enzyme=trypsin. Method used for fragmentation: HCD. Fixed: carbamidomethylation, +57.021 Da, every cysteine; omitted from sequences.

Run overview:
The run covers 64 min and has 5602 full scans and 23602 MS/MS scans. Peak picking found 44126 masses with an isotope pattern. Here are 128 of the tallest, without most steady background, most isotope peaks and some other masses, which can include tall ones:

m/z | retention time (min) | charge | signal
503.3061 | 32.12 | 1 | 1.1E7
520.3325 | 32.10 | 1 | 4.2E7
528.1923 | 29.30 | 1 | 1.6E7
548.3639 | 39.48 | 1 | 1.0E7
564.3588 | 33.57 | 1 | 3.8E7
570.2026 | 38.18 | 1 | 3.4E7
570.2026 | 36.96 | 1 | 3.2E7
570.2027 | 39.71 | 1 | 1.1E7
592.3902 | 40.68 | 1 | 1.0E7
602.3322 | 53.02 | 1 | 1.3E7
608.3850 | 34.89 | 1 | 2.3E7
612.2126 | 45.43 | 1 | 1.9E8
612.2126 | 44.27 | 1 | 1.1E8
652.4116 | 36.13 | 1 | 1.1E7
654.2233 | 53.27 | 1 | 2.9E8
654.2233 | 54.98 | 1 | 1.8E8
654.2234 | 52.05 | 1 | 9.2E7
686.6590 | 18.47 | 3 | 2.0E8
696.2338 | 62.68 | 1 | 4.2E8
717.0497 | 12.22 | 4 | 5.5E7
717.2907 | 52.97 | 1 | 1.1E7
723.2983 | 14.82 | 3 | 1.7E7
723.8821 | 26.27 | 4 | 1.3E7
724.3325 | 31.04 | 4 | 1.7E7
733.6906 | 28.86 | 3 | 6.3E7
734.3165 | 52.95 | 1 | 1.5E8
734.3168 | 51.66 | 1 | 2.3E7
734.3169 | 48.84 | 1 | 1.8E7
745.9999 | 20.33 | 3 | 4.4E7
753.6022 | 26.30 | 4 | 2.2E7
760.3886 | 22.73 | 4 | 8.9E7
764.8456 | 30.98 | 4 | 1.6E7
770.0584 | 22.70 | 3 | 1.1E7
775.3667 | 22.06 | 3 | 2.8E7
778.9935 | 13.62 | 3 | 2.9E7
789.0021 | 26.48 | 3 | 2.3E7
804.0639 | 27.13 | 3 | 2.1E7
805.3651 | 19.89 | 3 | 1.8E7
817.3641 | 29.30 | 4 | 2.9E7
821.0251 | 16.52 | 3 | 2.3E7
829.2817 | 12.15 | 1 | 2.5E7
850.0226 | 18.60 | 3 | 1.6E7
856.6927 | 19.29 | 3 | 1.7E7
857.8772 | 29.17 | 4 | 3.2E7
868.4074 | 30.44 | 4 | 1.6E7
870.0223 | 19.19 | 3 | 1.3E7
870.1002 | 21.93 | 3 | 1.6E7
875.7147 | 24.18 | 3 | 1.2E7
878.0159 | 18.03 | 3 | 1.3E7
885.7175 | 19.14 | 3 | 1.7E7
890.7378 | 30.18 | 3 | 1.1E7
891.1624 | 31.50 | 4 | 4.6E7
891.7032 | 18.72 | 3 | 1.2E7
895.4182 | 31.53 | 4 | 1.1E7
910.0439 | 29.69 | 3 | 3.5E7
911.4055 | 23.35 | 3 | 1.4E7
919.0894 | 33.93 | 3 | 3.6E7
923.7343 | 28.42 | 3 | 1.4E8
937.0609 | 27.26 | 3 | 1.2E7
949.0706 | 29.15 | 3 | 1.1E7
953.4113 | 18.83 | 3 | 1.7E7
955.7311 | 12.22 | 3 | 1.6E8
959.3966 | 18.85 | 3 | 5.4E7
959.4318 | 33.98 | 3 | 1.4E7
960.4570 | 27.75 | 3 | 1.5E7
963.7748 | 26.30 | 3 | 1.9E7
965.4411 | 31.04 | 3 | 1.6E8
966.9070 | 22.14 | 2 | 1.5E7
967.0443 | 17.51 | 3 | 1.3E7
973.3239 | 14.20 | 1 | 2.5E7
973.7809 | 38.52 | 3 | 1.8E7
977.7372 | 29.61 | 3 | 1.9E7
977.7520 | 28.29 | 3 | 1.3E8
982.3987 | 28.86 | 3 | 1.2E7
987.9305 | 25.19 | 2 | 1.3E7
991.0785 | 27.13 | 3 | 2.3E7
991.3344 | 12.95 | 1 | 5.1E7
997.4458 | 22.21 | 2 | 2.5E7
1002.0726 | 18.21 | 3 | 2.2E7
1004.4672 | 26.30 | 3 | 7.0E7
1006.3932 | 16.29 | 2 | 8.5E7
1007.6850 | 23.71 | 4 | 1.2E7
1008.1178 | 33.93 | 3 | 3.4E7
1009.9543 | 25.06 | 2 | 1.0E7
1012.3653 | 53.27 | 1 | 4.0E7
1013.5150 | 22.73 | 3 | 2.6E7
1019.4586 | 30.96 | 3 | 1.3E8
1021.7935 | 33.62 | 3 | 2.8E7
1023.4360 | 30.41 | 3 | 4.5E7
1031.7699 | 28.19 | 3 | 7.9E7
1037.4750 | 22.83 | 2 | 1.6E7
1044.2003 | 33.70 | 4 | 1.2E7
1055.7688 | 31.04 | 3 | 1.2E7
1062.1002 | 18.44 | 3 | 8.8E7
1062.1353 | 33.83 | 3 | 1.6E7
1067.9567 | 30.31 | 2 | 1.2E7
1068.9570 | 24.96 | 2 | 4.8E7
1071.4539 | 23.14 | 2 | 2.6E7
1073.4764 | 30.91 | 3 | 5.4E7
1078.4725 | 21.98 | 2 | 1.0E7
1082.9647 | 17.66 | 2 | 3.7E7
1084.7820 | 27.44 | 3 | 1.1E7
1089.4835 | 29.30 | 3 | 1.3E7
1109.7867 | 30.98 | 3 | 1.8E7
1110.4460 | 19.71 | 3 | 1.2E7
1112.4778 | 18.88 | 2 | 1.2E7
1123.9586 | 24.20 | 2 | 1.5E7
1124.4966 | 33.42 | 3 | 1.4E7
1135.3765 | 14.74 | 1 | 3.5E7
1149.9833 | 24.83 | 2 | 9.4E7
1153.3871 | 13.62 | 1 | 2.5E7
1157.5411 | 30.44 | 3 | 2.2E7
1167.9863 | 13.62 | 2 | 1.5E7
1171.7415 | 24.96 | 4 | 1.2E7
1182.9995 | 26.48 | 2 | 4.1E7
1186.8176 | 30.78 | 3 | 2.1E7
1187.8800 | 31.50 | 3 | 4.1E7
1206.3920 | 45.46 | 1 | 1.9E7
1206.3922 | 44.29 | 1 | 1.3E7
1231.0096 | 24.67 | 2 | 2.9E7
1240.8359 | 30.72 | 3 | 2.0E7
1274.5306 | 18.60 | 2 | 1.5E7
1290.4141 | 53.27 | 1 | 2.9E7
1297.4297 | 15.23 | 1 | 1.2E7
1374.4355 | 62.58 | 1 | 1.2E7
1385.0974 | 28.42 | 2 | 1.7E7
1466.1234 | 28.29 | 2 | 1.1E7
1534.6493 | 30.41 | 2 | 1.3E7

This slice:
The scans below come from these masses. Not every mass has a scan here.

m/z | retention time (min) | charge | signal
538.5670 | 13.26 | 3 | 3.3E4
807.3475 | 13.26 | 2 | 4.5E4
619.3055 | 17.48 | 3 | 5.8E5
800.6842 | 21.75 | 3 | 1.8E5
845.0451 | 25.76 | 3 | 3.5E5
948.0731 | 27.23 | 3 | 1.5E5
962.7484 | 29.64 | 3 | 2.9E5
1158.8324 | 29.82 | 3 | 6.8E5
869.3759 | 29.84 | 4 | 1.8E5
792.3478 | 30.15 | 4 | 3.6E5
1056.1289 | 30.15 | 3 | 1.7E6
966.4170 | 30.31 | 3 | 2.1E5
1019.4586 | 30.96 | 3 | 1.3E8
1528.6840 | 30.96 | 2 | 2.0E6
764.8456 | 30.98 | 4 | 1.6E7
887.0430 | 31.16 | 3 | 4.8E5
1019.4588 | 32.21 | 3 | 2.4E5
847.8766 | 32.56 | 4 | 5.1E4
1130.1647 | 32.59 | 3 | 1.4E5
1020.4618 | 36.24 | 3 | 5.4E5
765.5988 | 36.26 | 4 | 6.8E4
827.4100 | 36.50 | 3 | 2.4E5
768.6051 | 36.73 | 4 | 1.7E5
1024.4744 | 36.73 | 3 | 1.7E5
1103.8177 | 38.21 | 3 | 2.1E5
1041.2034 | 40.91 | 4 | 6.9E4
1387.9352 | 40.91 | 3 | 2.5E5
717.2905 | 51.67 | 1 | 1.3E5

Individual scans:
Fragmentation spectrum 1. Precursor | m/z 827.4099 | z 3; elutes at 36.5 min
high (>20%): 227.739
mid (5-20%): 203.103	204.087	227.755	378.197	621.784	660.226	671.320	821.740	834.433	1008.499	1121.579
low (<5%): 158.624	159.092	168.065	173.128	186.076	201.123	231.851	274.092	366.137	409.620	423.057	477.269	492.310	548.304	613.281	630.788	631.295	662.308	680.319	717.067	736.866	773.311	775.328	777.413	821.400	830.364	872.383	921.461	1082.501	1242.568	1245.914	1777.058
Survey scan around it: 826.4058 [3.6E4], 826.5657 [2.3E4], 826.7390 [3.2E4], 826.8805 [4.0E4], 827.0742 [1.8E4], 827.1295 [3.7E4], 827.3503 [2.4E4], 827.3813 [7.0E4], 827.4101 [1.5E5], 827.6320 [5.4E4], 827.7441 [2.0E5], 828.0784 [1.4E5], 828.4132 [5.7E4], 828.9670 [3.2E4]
Best hit: YEHDDIVSTVTVLSSGTQAVSGSK - 99%
Fragment annotation: 378.197: y(4), 477.269: y(5), 548.304: y(6), 777.413: y(8), 834.433: y(9), 921.461: y(10), 1008.499: y(11), 1121.579: y(12), 660.226: b(5), 773.311: b(6), 872.383: b(7), 630.788: b(11)++, 680.319: b(12)++, 736.866: b(13)++, 1242.568: b(11)-H2O, 621.784: b(11)-H2O++, 671.320: b(12)-H2O++, 821.400: p-H2O+++, 821.740: p-NH3+++, 631.295: b(11)++ M+1

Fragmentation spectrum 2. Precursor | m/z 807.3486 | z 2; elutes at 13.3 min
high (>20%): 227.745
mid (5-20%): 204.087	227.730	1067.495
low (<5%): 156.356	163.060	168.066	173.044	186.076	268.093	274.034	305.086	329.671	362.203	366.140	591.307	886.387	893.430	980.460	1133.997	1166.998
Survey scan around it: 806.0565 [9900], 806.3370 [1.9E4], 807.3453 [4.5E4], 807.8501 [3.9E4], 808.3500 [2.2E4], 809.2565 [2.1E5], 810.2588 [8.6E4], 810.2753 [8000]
Best hit: DTSNESSSGSATQNTK - 90%
Fragment annotation: 362.203: y(3), 591.307: y(5), 893.430: y(9), 980.460: y(10), 1067.495: y(11)

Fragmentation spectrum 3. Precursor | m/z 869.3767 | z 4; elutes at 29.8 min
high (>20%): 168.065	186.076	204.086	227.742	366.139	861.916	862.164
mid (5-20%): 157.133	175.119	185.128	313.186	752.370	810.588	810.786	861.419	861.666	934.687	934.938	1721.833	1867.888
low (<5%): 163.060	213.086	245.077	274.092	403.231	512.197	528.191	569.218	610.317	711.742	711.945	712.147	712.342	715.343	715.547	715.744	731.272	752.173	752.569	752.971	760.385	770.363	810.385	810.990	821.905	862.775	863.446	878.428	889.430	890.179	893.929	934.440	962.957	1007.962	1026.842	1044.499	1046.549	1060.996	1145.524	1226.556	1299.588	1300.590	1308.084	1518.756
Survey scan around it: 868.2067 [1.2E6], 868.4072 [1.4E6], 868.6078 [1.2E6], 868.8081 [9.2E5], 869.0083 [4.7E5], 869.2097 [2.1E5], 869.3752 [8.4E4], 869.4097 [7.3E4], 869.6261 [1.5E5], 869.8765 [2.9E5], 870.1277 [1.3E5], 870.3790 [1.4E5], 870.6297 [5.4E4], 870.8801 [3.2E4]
Best hit: VQNMSQSIEVLDR plus an N-glycan near 1956 Da; its composition is open - 90%
Fragment annotation: 175.119: y(1), 403.231: y(3), 1046.549: y(9), 168.065: ox HexNAc-2H2O, 186.076: ox HexNAc-H2O, 204.086: ox HexNAc, 366.139: ox HexHexNAc, 512.197: ox HexHexNAcFuc, 528.191: ox Hex2HexNAc, 861.419: Y1++, 934.440: Y1+Fuc++, 962.957: Y2++, 1518.756: Y0, 1721.833: Y1, 1867.888: Y1+Fuc

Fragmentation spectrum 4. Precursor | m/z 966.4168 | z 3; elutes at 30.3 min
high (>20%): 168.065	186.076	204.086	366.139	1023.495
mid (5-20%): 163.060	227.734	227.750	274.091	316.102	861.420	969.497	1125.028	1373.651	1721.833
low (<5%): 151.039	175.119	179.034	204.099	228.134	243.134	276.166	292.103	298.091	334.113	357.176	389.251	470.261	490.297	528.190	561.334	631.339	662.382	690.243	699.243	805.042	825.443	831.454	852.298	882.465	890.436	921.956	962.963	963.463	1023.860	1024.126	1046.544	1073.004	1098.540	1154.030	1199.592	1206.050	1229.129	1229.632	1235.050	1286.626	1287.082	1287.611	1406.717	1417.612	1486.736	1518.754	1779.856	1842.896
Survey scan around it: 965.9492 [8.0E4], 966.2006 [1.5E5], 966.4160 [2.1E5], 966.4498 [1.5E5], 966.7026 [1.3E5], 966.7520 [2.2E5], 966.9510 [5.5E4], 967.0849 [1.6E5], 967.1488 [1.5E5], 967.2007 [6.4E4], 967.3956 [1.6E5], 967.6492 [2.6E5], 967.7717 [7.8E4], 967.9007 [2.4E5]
Best hit: VQNMSQSIEVLDR plus an N-glycan near 1378 Da; its composition is open - 90%
Fragment annotation: 175.119: y(1), 631.339: y(5), 831.454: y(7), 1046.544: y(9), 228.134: b(2), 168.065: ox HexNAc-2H2O, 186.076: ox HexNAc-H2O, 204.086: ox HexNAc, 366.139: ox HexHexNAc, 528.190: ox Hex2HexNAc, 861.420: Y1++, 962.963: Y2++, 1206.050: Y5++, 1518.754: Y0, 1721.833: Y1, 243.134: internal-IE

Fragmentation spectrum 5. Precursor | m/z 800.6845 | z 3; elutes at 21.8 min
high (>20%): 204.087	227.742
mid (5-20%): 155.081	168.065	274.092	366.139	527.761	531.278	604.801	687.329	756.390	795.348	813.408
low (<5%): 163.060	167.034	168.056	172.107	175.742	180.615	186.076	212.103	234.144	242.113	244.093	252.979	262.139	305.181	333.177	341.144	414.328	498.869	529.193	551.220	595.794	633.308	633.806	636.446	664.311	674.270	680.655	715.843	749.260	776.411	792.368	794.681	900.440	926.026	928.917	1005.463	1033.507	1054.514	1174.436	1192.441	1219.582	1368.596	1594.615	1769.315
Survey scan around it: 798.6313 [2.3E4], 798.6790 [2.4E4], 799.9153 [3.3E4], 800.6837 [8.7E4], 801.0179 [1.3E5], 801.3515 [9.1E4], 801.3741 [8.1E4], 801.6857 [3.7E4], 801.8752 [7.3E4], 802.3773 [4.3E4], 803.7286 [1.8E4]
Best hit: SCSGPGPGSSSSSGPGPGSGPGAPTADK - 90%
Fragment annotation: 262.139: y(2), 333.177: y(3), 531.278: y(5), 756.390: y(8), 813.408: y(9), 900.440: y(10), 1054.514: y(12), 527.761: y(12)++, 604.801: y(14)++, 633.308: y(15)++, 1192.441: b(14), 595.794: y(14)-H2O++, 1174.436: b(14)-H2O, 794.681: p-H2O+++, 212.103: internal-GPG, 242.113: internal-SGP, 633.806: y(15)++ M+1

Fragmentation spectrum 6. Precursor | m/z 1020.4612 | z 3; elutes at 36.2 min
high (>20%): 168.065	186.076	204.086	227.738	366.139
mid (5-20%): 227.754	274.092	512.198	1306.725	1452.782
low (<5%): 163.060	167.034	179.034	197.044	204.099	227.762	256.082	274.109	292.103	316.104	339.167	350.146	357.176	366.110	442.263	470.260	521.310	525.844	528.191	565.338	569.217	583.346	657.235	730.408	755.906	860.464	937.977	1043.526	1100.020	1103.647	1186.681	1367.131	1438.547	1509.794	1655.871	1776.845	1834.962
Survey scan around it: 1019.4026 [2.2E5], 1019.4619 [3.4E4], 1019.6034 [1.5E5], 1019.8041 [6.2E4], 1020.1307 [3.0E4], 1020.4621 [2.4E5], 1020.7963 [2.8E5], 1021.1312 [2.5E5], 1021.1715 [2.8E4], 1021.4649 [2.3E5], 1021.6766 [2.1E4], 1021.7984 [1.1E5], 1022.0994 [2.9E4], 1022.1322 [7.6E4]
Best hit: ELNILFLNK with an N-glycan of about 1956 Da, composition not settled - 90%
Fragment annotation: 521.310: y(4), 357.176: b(3), 470.260: b(4), 583.346: b(5), 730.408: b(6), 339.167: b(3)-H2O, 565.338: b(5)-H2O, 442.263: a(4), 168.065: ox HexNAc-2H2O, 186.076: ox HexNAc-H2O, 204.086: ox HexNAc, 366.139: ox HexHexNAc, 512.198: ox HexHexNAcFuc, 528.191: ox Hex2HexNAc, 1103.647: Y0, 1306.725: Y1, 1452.782: Y1+Fuc, 1509.794: Y2, 1655.871: Y2+Fuc

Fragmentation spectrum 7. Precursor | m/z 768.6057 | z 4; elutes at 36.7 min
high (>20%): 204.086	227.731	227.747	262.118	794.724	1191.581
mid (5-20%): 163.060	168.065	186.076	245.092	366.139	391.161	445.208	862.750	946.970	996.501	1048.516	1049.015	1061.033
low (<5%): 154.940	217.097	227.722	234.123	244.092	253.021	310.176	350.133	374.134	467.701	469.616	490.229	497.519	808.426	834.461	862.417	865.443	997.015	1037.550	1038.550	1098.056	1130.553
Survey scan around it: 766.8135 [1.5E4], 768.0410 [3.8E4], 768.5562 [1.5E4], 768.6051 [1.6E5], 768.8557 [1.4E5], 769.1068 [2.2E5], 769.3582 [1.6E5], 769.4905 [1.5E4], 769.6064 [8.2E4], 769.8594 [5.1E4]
Best hit: FNEVYDALANAHPN(+892.32)LTVYK - 90%
Fragment annotation: 310.176: y(2), 262.118: b(2), 391.161: b(3), 490.229: b(4), 245.092: b(2)-NH3, 374.134: b(3)-NH3, 234.123: a(2), 168.065: ox HexNAc-2H2O, 186.076: ox HexNAc-H2O, 204.086: ox HexNAc, 366.139: ox HexHexNAc, 794.724: Y1+++, 862.417: Y2+++, 1191.581: Y1++, 244.092: internal-NE, 350.133: internal-YDA

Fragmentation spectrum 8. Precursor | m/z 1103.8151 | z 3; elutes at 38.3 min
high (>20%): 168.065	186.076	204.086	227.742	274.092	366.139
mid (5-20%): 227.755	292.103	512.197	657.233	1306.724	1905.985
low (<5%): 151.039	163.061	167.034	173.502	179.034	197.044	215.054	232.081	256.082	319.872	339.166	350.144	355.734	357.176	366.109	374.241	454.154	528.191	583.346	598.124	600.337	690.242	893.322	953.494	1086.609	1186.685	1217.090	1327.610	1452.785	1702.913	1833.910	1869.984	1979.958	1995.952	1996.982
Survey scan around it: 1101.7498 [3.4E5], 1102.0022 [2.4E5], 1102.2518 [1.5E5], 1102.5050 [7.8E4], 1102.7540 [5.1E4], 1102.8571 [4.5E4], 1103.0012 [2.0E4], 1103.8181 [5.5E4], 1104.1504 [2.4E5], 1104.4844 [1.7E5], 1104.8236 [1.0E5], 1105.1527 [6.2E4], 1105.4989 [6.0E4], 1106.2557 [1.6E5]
Best hit: ELNILFLNK plus an N-glycan near 2206 Da; its composition is open - 90%
Fragment annotation: 374.241: y(3), 357.176: b(3), 583.346: b(5), 339.166: b(3)-H2O, 168.065: ox HexNAc-2H2O, 186.076: ox HexNAc-H2O, 204.086: ox HexNAc, 274.092: ox NeuAc-H2O, 292.103: ox NeuAc, 366.139: ox HexHexNAc, 512.197: ox HexHexNAcFuc, 528.191: ox Hex2HexNAc, 657.233: ox HexHexNAcNeuAc, 1306.724: Y1, 1452.785: Y1+Fuc, 1833.910: Y4, 1995.952: Y5

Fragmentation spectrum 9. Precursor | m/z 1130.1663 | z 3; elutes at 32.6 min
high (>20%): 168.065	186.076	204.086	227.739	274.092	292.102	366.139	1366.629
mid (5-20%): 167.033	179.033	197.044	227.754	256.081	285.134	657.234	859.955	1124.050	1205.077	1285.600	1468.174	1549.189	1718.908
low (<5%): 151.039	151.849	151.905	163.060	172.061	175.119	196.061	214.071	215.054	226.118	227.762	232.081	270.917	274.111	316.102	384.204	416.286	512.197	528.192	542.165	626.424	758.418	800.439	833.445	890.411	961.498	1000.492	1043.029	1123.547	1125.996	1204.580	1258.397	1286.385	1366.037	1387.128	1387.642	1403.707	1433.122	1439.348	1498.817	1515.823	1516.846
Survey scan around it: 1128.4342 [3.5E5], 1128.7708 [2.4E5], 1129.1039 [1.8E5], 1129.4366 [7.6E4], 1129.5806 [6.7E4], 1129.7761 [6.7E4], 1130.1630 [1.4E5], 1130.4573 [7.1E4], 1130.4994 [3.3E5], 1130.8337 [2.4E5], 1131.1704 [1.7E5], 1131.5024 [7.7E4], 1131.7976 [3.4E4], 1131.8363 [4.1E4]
Best hit: FHVNYTQPLVAVK carrying about 1873 Da of N-glycan of unsettled composition - 90%
Fragment annotation: 416.286: y(4), 626.424: y(6), 285.134: b(2), 384.204: b(3), 890.411: b(7), 168.065: ox HexNAc-2H2O, 186.076: ox HexNAc-H2O, 204.086: ox HexNAc, 274.092: ox NeuAc-H2O, 292.102: ox NeuAc, 366.139: ox HexHexNAc, 528.192: ox Hex2HexNAc, 657.234: ox HexHexNAcNeuAc, 758.418: Y0++, 859.955: Y1++, 961.498: Y2++, 1123.547: Y4++, 1204.580: Y5++, 1515.823: Y0, 1718.908: Y1, 226.118: internal-QP, 1124.050: Y4++ M+1, 1205.077: Y5++ M+1

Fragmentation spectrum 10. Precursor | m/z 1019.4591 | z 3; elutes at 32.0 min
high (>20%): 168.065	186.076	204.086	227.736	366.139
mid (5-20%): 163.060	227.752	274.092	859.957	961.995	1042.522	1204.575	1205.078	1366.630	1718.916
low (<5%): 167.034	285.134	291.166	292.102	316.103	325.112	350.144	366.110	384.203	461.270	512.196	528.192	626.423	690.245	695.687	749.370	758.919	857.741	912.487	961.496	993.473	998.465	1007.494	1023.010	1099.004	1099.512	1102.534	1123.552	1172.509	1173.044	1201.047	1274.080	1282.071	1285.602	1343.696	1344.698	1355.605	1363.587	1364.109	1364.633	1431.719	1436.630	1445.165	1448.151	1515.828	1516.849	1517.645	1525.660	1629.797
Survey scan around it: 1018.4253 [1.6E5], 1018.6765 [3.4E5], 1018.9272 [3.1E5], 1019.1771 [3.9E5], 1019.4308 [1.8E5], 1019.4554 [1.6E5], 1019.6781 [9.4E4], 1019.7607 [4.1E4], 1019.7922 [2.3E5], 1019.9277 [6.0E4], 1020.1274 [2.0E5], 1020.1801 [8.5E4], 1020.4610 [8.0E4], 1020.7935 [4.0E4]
Best hit: FHVNYTQPLVAVK carrying about 1541 Da of N-glycan of unsettled composition - 90%
Fragment annotation: 626.423: y(6), 285.134: b(2), 384.203: b(3), 168.065: ox HexNAc-2H2O, 186.076: ox HexNAc-H2O, 204.086: ox HexNAc, 366.139: ox HexHexNAc, 528.192: ox Hex2HexNAc, 749.370: Y4+++, 859.957: Y1++, 961.496: Y2++, 1042.522: Y3++, 1123.552: Y4++, 1204.575: Y5++, 1515.828: Y0, 1718.916: Y1, 961.995: Y2++ M+1, 1205.078: Y5++ M+1

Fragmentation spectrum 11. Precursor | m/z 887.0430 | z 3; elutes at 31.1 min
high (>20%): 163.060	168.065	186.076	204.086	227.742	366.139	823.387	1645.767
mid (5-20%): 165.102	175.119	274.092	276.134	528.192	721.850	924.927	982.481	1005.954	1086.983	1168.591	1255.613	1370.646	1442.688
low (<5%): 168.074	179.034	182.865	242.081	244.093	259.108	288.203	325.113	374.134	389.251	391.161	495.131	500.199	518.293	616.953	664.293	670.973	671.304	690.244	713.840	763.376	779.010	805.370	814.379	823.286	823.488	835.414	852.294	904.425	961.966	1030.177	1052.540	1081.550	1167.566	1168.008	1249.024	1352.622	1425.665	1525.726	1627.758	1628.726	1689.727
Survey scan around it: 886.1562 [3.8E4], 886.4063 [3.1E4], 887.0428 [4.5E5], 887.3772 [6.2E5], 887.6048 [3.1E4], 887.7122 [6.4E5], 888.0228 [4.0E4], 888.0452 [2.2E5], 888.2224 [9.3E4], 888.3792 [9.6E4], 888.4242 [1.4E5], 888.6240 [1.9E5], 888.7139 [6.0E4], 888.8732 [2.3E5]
Best hit: FQDSSVFN(+1216.42)ETLR - 90%
Fragment annotation: 175.119: y(1), 288.203: y(2), 389.251: y(3), 518.293: y(4), 1052.540: y(9), 1167.566: y(10), 276.134: b(2), 391.161: b(3), 664.293: b(6), 259.108: b(2)-NH3, 374.134: b(3)-NH3, 168.065: ox HexNAc-2H2O, 186.076: ox HexNAc-H2O, 204.086: ox HexNAc, 366.139: ox HexHexNAc, 528.192: ox Hex2HexNAc, 616.953: Y2+++, 670.973: Y3+++, 721.850: Y0++, 779.010: Y5+++, 823.387: Y1++, 924.927: Y2++, 1005.954: Y3++, 1086.983: Y4++, 1168.008: Y5++, 1442.688: Y0, 1645.767: Y1, 244.093: internal-QD

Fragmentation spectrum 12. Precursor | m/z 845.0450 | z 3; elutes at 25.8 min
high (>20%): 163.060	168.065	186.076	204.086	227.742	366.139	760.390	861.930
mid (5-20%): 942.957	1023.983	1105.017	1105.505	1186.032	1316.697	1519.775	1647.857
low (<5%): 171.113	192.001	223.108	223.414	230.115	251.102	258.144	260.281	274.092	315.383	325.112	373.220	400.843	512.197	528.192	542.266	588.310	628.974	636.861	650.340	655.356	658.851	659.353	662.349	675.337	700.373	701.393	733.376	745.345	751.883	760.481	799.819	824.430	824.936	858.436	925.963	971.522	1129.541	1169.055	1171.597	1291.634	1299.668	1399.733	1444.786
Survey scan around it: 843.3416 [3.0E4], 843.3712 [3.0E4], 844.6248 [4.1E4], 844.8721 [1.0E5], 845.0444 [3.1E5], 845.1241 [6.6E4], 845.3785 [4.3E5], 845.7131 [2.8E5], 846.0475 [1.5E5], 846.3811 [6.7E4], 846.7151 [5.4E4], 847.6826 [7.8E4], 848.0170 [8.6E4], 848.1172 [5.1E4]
Best hit: GISYQLIGNHSK carrying about 1216 Da of N-glycan of unsettled composition - 90%
Fragment annotation: 542.266: y(5), 655.356: y(6), 171.113: b(2), 258.144: b(3), 662.349: b(6), 168.065: ox HexNAc-2H2O, 186.076: ox HexNAc-H2O, 204.086: ox HexNAc, 366.139: ox HexHexNAc, 528.192: ox Hex2HexNAc, 628.974: Y3+++, 658.851: Y0++, 760.390: Y1++, 861.930: Y2++, 942.957: Y3++, 1023.983: Y4++, 1105.017: Y5++, 1316.697: Y0, 1519.775: Y1, 223.108: internal-SY-CO, 251.102: internal-SY, 659.353: Y0++ M+1

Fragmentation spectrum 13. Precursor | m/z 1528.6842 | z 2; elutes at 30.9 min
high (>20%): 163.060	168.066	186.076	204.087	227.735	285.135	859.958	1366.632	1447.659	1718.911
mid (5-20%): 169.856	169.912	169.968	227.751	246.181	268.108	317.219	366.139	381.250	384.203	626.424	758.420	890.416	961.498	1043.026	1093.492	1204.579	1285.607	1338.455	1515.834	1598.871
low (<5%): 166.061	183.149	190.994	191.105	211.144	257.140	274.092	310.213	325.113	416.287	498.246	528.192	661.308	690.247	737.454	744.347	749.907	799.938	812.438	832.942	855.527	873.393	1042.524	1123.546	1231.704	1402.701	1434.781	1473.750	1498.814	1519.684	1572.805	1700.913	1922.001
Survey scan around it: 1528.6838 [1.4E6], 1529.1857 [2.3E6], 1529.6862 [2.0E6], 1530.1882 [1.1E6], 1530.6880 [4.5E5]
Best hit: FHVN(+1540.53)YTQPLVAVK - 90%
Fragment annotation: 246.181: y(2), 317.219: y(3), 416.287: y(4), 626.424: y(6), 855.527: y(8), 1231.704: y(11), 285.135: b(2), 384.203: b(3), 498.246: b(4), 661.308: b(5), 890.416: b(7), 737.454: y(7)-NH3, 744.347: b(6)-H2O, 873.393: b(7)-NH3, 257.140: a(2), 168.066: ox HexNAc-2H2O, 186.076: ox HexNAc-H2O, 204.087: ox HexNAc, 366.139: ox HexHexNAc, 528.192: ox Hex2HexNAc, 758.420: Y0++, 859.958: Y1++, 961.498: Y2++, 1042.524: Y3++, 1123.546: Y4++, 1204.579: Y5++, 1515.834: Y0, 1718.911: Y1, 1922.001: Y2, 183.149: internal-PL-CO, 211.144: internal-PL, 310.213: internal-PLV, 381.250: internal-PLVA, 1043.026: Y3++ M+1

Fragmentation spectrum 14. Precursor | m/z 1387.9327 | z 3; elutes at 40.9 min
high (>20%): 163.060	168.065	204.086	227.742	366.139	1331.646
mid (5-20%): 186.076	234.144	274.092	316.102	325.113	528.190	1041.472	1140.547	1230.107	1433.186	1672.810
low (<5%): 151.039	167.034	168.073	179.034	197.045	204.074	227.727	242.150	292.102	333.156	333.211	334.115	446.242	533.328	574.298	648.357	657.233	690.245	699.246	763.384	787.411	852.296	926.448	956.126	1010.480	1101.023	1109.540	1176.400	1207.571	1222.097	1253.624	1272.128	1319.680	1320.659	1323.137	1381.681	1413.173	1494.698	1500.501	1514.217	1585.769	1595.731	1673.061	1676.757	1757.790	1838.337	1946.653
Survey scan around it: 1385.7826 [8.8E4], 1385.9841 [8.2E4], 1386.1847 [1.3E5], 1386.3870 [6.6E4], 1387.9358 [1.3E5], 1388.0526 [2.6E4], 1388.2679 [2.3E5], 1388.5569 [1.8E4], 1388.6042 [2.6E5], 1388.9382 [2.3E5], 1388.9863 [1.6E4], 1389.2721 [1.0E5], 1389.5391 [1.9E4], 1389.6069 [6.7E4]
Best hit: IQFGGANVSGFQIVDYDDSLVSK carrying about 1703 Da of N-glycan of unsettled composition - 90%
Fragment annotation: 234.144: y(2), 333.211: y(3), 533.328: y(5), 648.357: y(6), 763.384: y(7), 926.448: y(8), 1041.472: y(9), 1140.547: y(10), 1253.624: y(11), 1381.681: y(12), 1585.769: y(14), 1672.810: y(15), 1109.540: y(21)++, 242.150: b(2), 446.242: b(4), 574.298: b(6), 787.411: b(8), 1319.680: b(13), 1101.023: y(21)-NH3++, 168.065: ox HexNAc-2H2O, 186.076: ox HexNAc-H2O, 204.086: ox HexNAc, 366.139: ox HexHexNAc, 528.190: ox Hex2HexNAc, 1230.107: Y0++, 1331.646: Y1++, 1433.186: Y2++, 1514.217: Y3++, 333.156: internal-QFG

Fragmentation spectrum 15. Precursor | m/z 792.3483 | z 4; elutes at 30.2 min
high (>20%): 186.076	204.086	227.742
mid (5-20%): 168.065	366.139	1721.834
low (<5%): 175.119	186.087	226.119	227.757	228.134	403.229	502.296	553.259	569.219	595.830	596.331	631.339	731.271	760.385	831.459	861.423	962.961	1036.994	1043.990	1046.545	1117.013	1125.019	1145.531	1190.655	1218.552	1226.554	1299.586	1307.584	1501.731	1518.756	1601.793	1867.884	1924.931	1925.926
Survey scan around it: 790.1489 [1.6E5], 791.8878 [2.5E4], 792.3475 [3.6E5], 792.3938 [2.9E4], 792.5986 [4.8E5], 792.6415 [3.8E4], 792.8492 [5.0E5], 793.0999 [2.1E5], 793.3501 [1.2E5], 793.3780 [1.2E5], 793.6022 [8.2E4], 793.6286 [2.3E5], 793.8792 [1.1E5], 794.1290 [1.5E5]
Best hit: VQN(+1647.61)MSQSIEVLDR - 90%
Fragment annotation: 175.119: y(1), 403.229: y(3), 502.296: y(4), 631.339: y(5), 831.459: y(7), 1046.545: y(9), 228.134: b(2), 168.065: ox HexNAc-2H2O, 186.076: ox HexNAc-H2O, 204.086: ox HexNAc, 366.139: ox HexHexNAc, 861.423: Y1++, 962.961: Y2++, 1043.990: Y3++, 1125.019: Y4++, 1518.756: Y0, 1721.834: Y1, 1867.884: Y1+Fuc, 1924.931: Y2, 1925.926: Y2 M+1

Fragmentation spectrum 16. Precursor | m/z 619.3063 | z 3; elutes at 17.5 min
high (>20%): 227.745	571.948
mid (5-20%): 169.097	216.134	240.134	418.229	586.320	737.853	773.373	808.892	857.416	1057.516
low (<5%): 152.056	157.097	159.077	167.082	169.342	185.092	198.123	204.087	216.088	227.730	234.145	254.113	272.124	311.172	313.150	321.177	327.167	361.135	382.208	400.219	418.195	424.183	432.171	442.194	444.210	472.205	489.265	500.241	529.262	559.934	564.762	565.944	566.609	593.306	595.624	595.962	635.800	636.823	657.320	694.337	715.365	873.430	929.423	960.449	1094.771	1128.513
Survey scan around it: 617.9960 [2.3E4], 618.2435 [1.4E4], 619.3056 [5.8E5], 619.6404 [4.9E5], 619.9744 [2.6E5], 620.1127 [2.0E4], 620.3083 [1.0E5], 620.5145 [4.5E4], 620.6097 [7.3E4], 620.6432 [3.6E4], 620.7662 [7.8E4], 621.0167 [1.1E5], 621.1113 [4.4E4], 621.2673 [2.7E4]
Best hit: AAPAASDSKPSSAEPAPSSK - 99%
Fragment annotation: 234.145: y(2), 321.177: y(3), 418.229: y(4), 489.265: y(5), 586.320: y(6), 715.365: y(7), 873.430: y(9), 1057.516: y(11), 529.262: y(11)++, 593.306: y(12)++, 636.823: y(13)++, 694.337: y(14)++, 737.853: y(15)++, 773.373: y(16)++, 808.892: y(17)++, 857.416: y(18)++, 571.948: y(18)+++, 595.624: y(19)+++, 240.134: b(3), 311.172: b(4), 382.208: b(5), 635.800: b(14)++, 216.134: y(2)-H2O, 400.219: y(4)-H2O, 254.113: internal-PSS-H2O, 272.124: internal-PSS, 327.167: internal-PAAS, 361.135: internal-ASDS, 418.195: internal-SDSK, 442.194: internal-PAASD, 472.205: internal-PSSAE, 595.962: y(19)+++ M+1

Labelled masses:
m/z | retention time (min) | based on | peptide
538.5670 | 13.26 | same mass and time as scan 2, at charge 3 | DTSNESSSGSATQNTK
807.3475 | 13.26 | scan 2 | DTSNESSSGSATQNTK
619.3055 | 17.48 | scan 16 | AAPAASDSKPSSAEPAPSSK
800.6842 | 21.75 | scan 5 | SCSGPGPGSSSSSGPGPGSGPGAPTADK
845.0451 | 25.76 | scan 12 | GISYQLIGNHSK with an N-glycan of about 1216 Da, composition not settled
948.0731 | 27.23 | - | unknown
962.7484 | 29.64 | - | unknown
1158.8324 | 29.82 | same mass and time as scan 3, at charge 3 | VQNMSQSIEVLDR with an N-glycan of about 1956 Da, composition not settled
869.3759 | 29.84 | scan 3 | VQNMSQSIEVLDR plus an N-glycan near 1956 Da; its composition is open
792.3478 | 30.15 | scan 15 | VQN(+1647.61)MSQSIEVLDR
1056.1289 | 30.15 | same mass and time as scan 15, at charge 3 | VQN(+1647.61)MSQSIEVLDR
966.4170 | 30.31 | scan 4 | VQNMSQSIEVLDR carrying about 1378 Da of N-glycan of unsettled composition
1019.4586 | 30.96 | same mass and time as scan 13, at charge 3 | FHVN(+1540.53)YTQPLVAVK
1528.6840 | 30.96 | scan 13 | FHVN(+1540.53)YTQPLVAVK
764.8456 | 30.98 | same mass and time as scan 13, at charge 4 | FHVN(+1540.53)YTQPLVAVK
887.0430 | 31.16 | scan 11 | FQDSSVFN(+1216.42)ETLR
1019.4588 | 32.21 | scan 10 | FHVNYTQPLVAVK plus an N-glycan near 1541 Da; its composition is open
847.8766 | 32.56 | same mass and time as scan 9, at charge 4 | FHVNYTQPLVAVK carrying about 1873 Da of N-glycan of unsettled composition
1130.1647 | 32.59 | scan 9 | FHVNYTQPLVAVK plus an N-glycan near 1873 Da; its composition is open
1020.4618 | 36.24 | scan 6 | ELNILFLNK plus an N-glycan near 1956 Da; its composition is open
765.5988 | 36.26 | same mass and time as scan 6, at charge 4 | ELNILFLNK, glycosylated (about 1956 Da of glycan, composition uncertain)
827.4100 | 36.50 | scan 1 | YEHDDIVSTVTVLSSGTQAVSGSK
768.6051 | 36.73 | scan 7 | FNEVYDALANAHPN(+892.32)LTVYK
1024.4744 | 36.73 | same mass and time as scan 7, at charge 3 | FNEVYDALANAHPN(+892.32)LTVYK
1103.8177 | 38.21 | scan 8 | ELNILFLNK carrying about 2206 Da of N-glycan of unsettled composition
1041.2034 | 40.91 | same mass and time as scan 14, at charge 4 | IQFGGANVSGFQIVDYDDSLVSK carrying about 1703 Da of N-glycan of unsettled composition
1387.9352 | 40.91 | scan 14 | IQFGGANVSGFQIVDYDDSLVSK plus an N-glycan near 1703 Da; its composition is open
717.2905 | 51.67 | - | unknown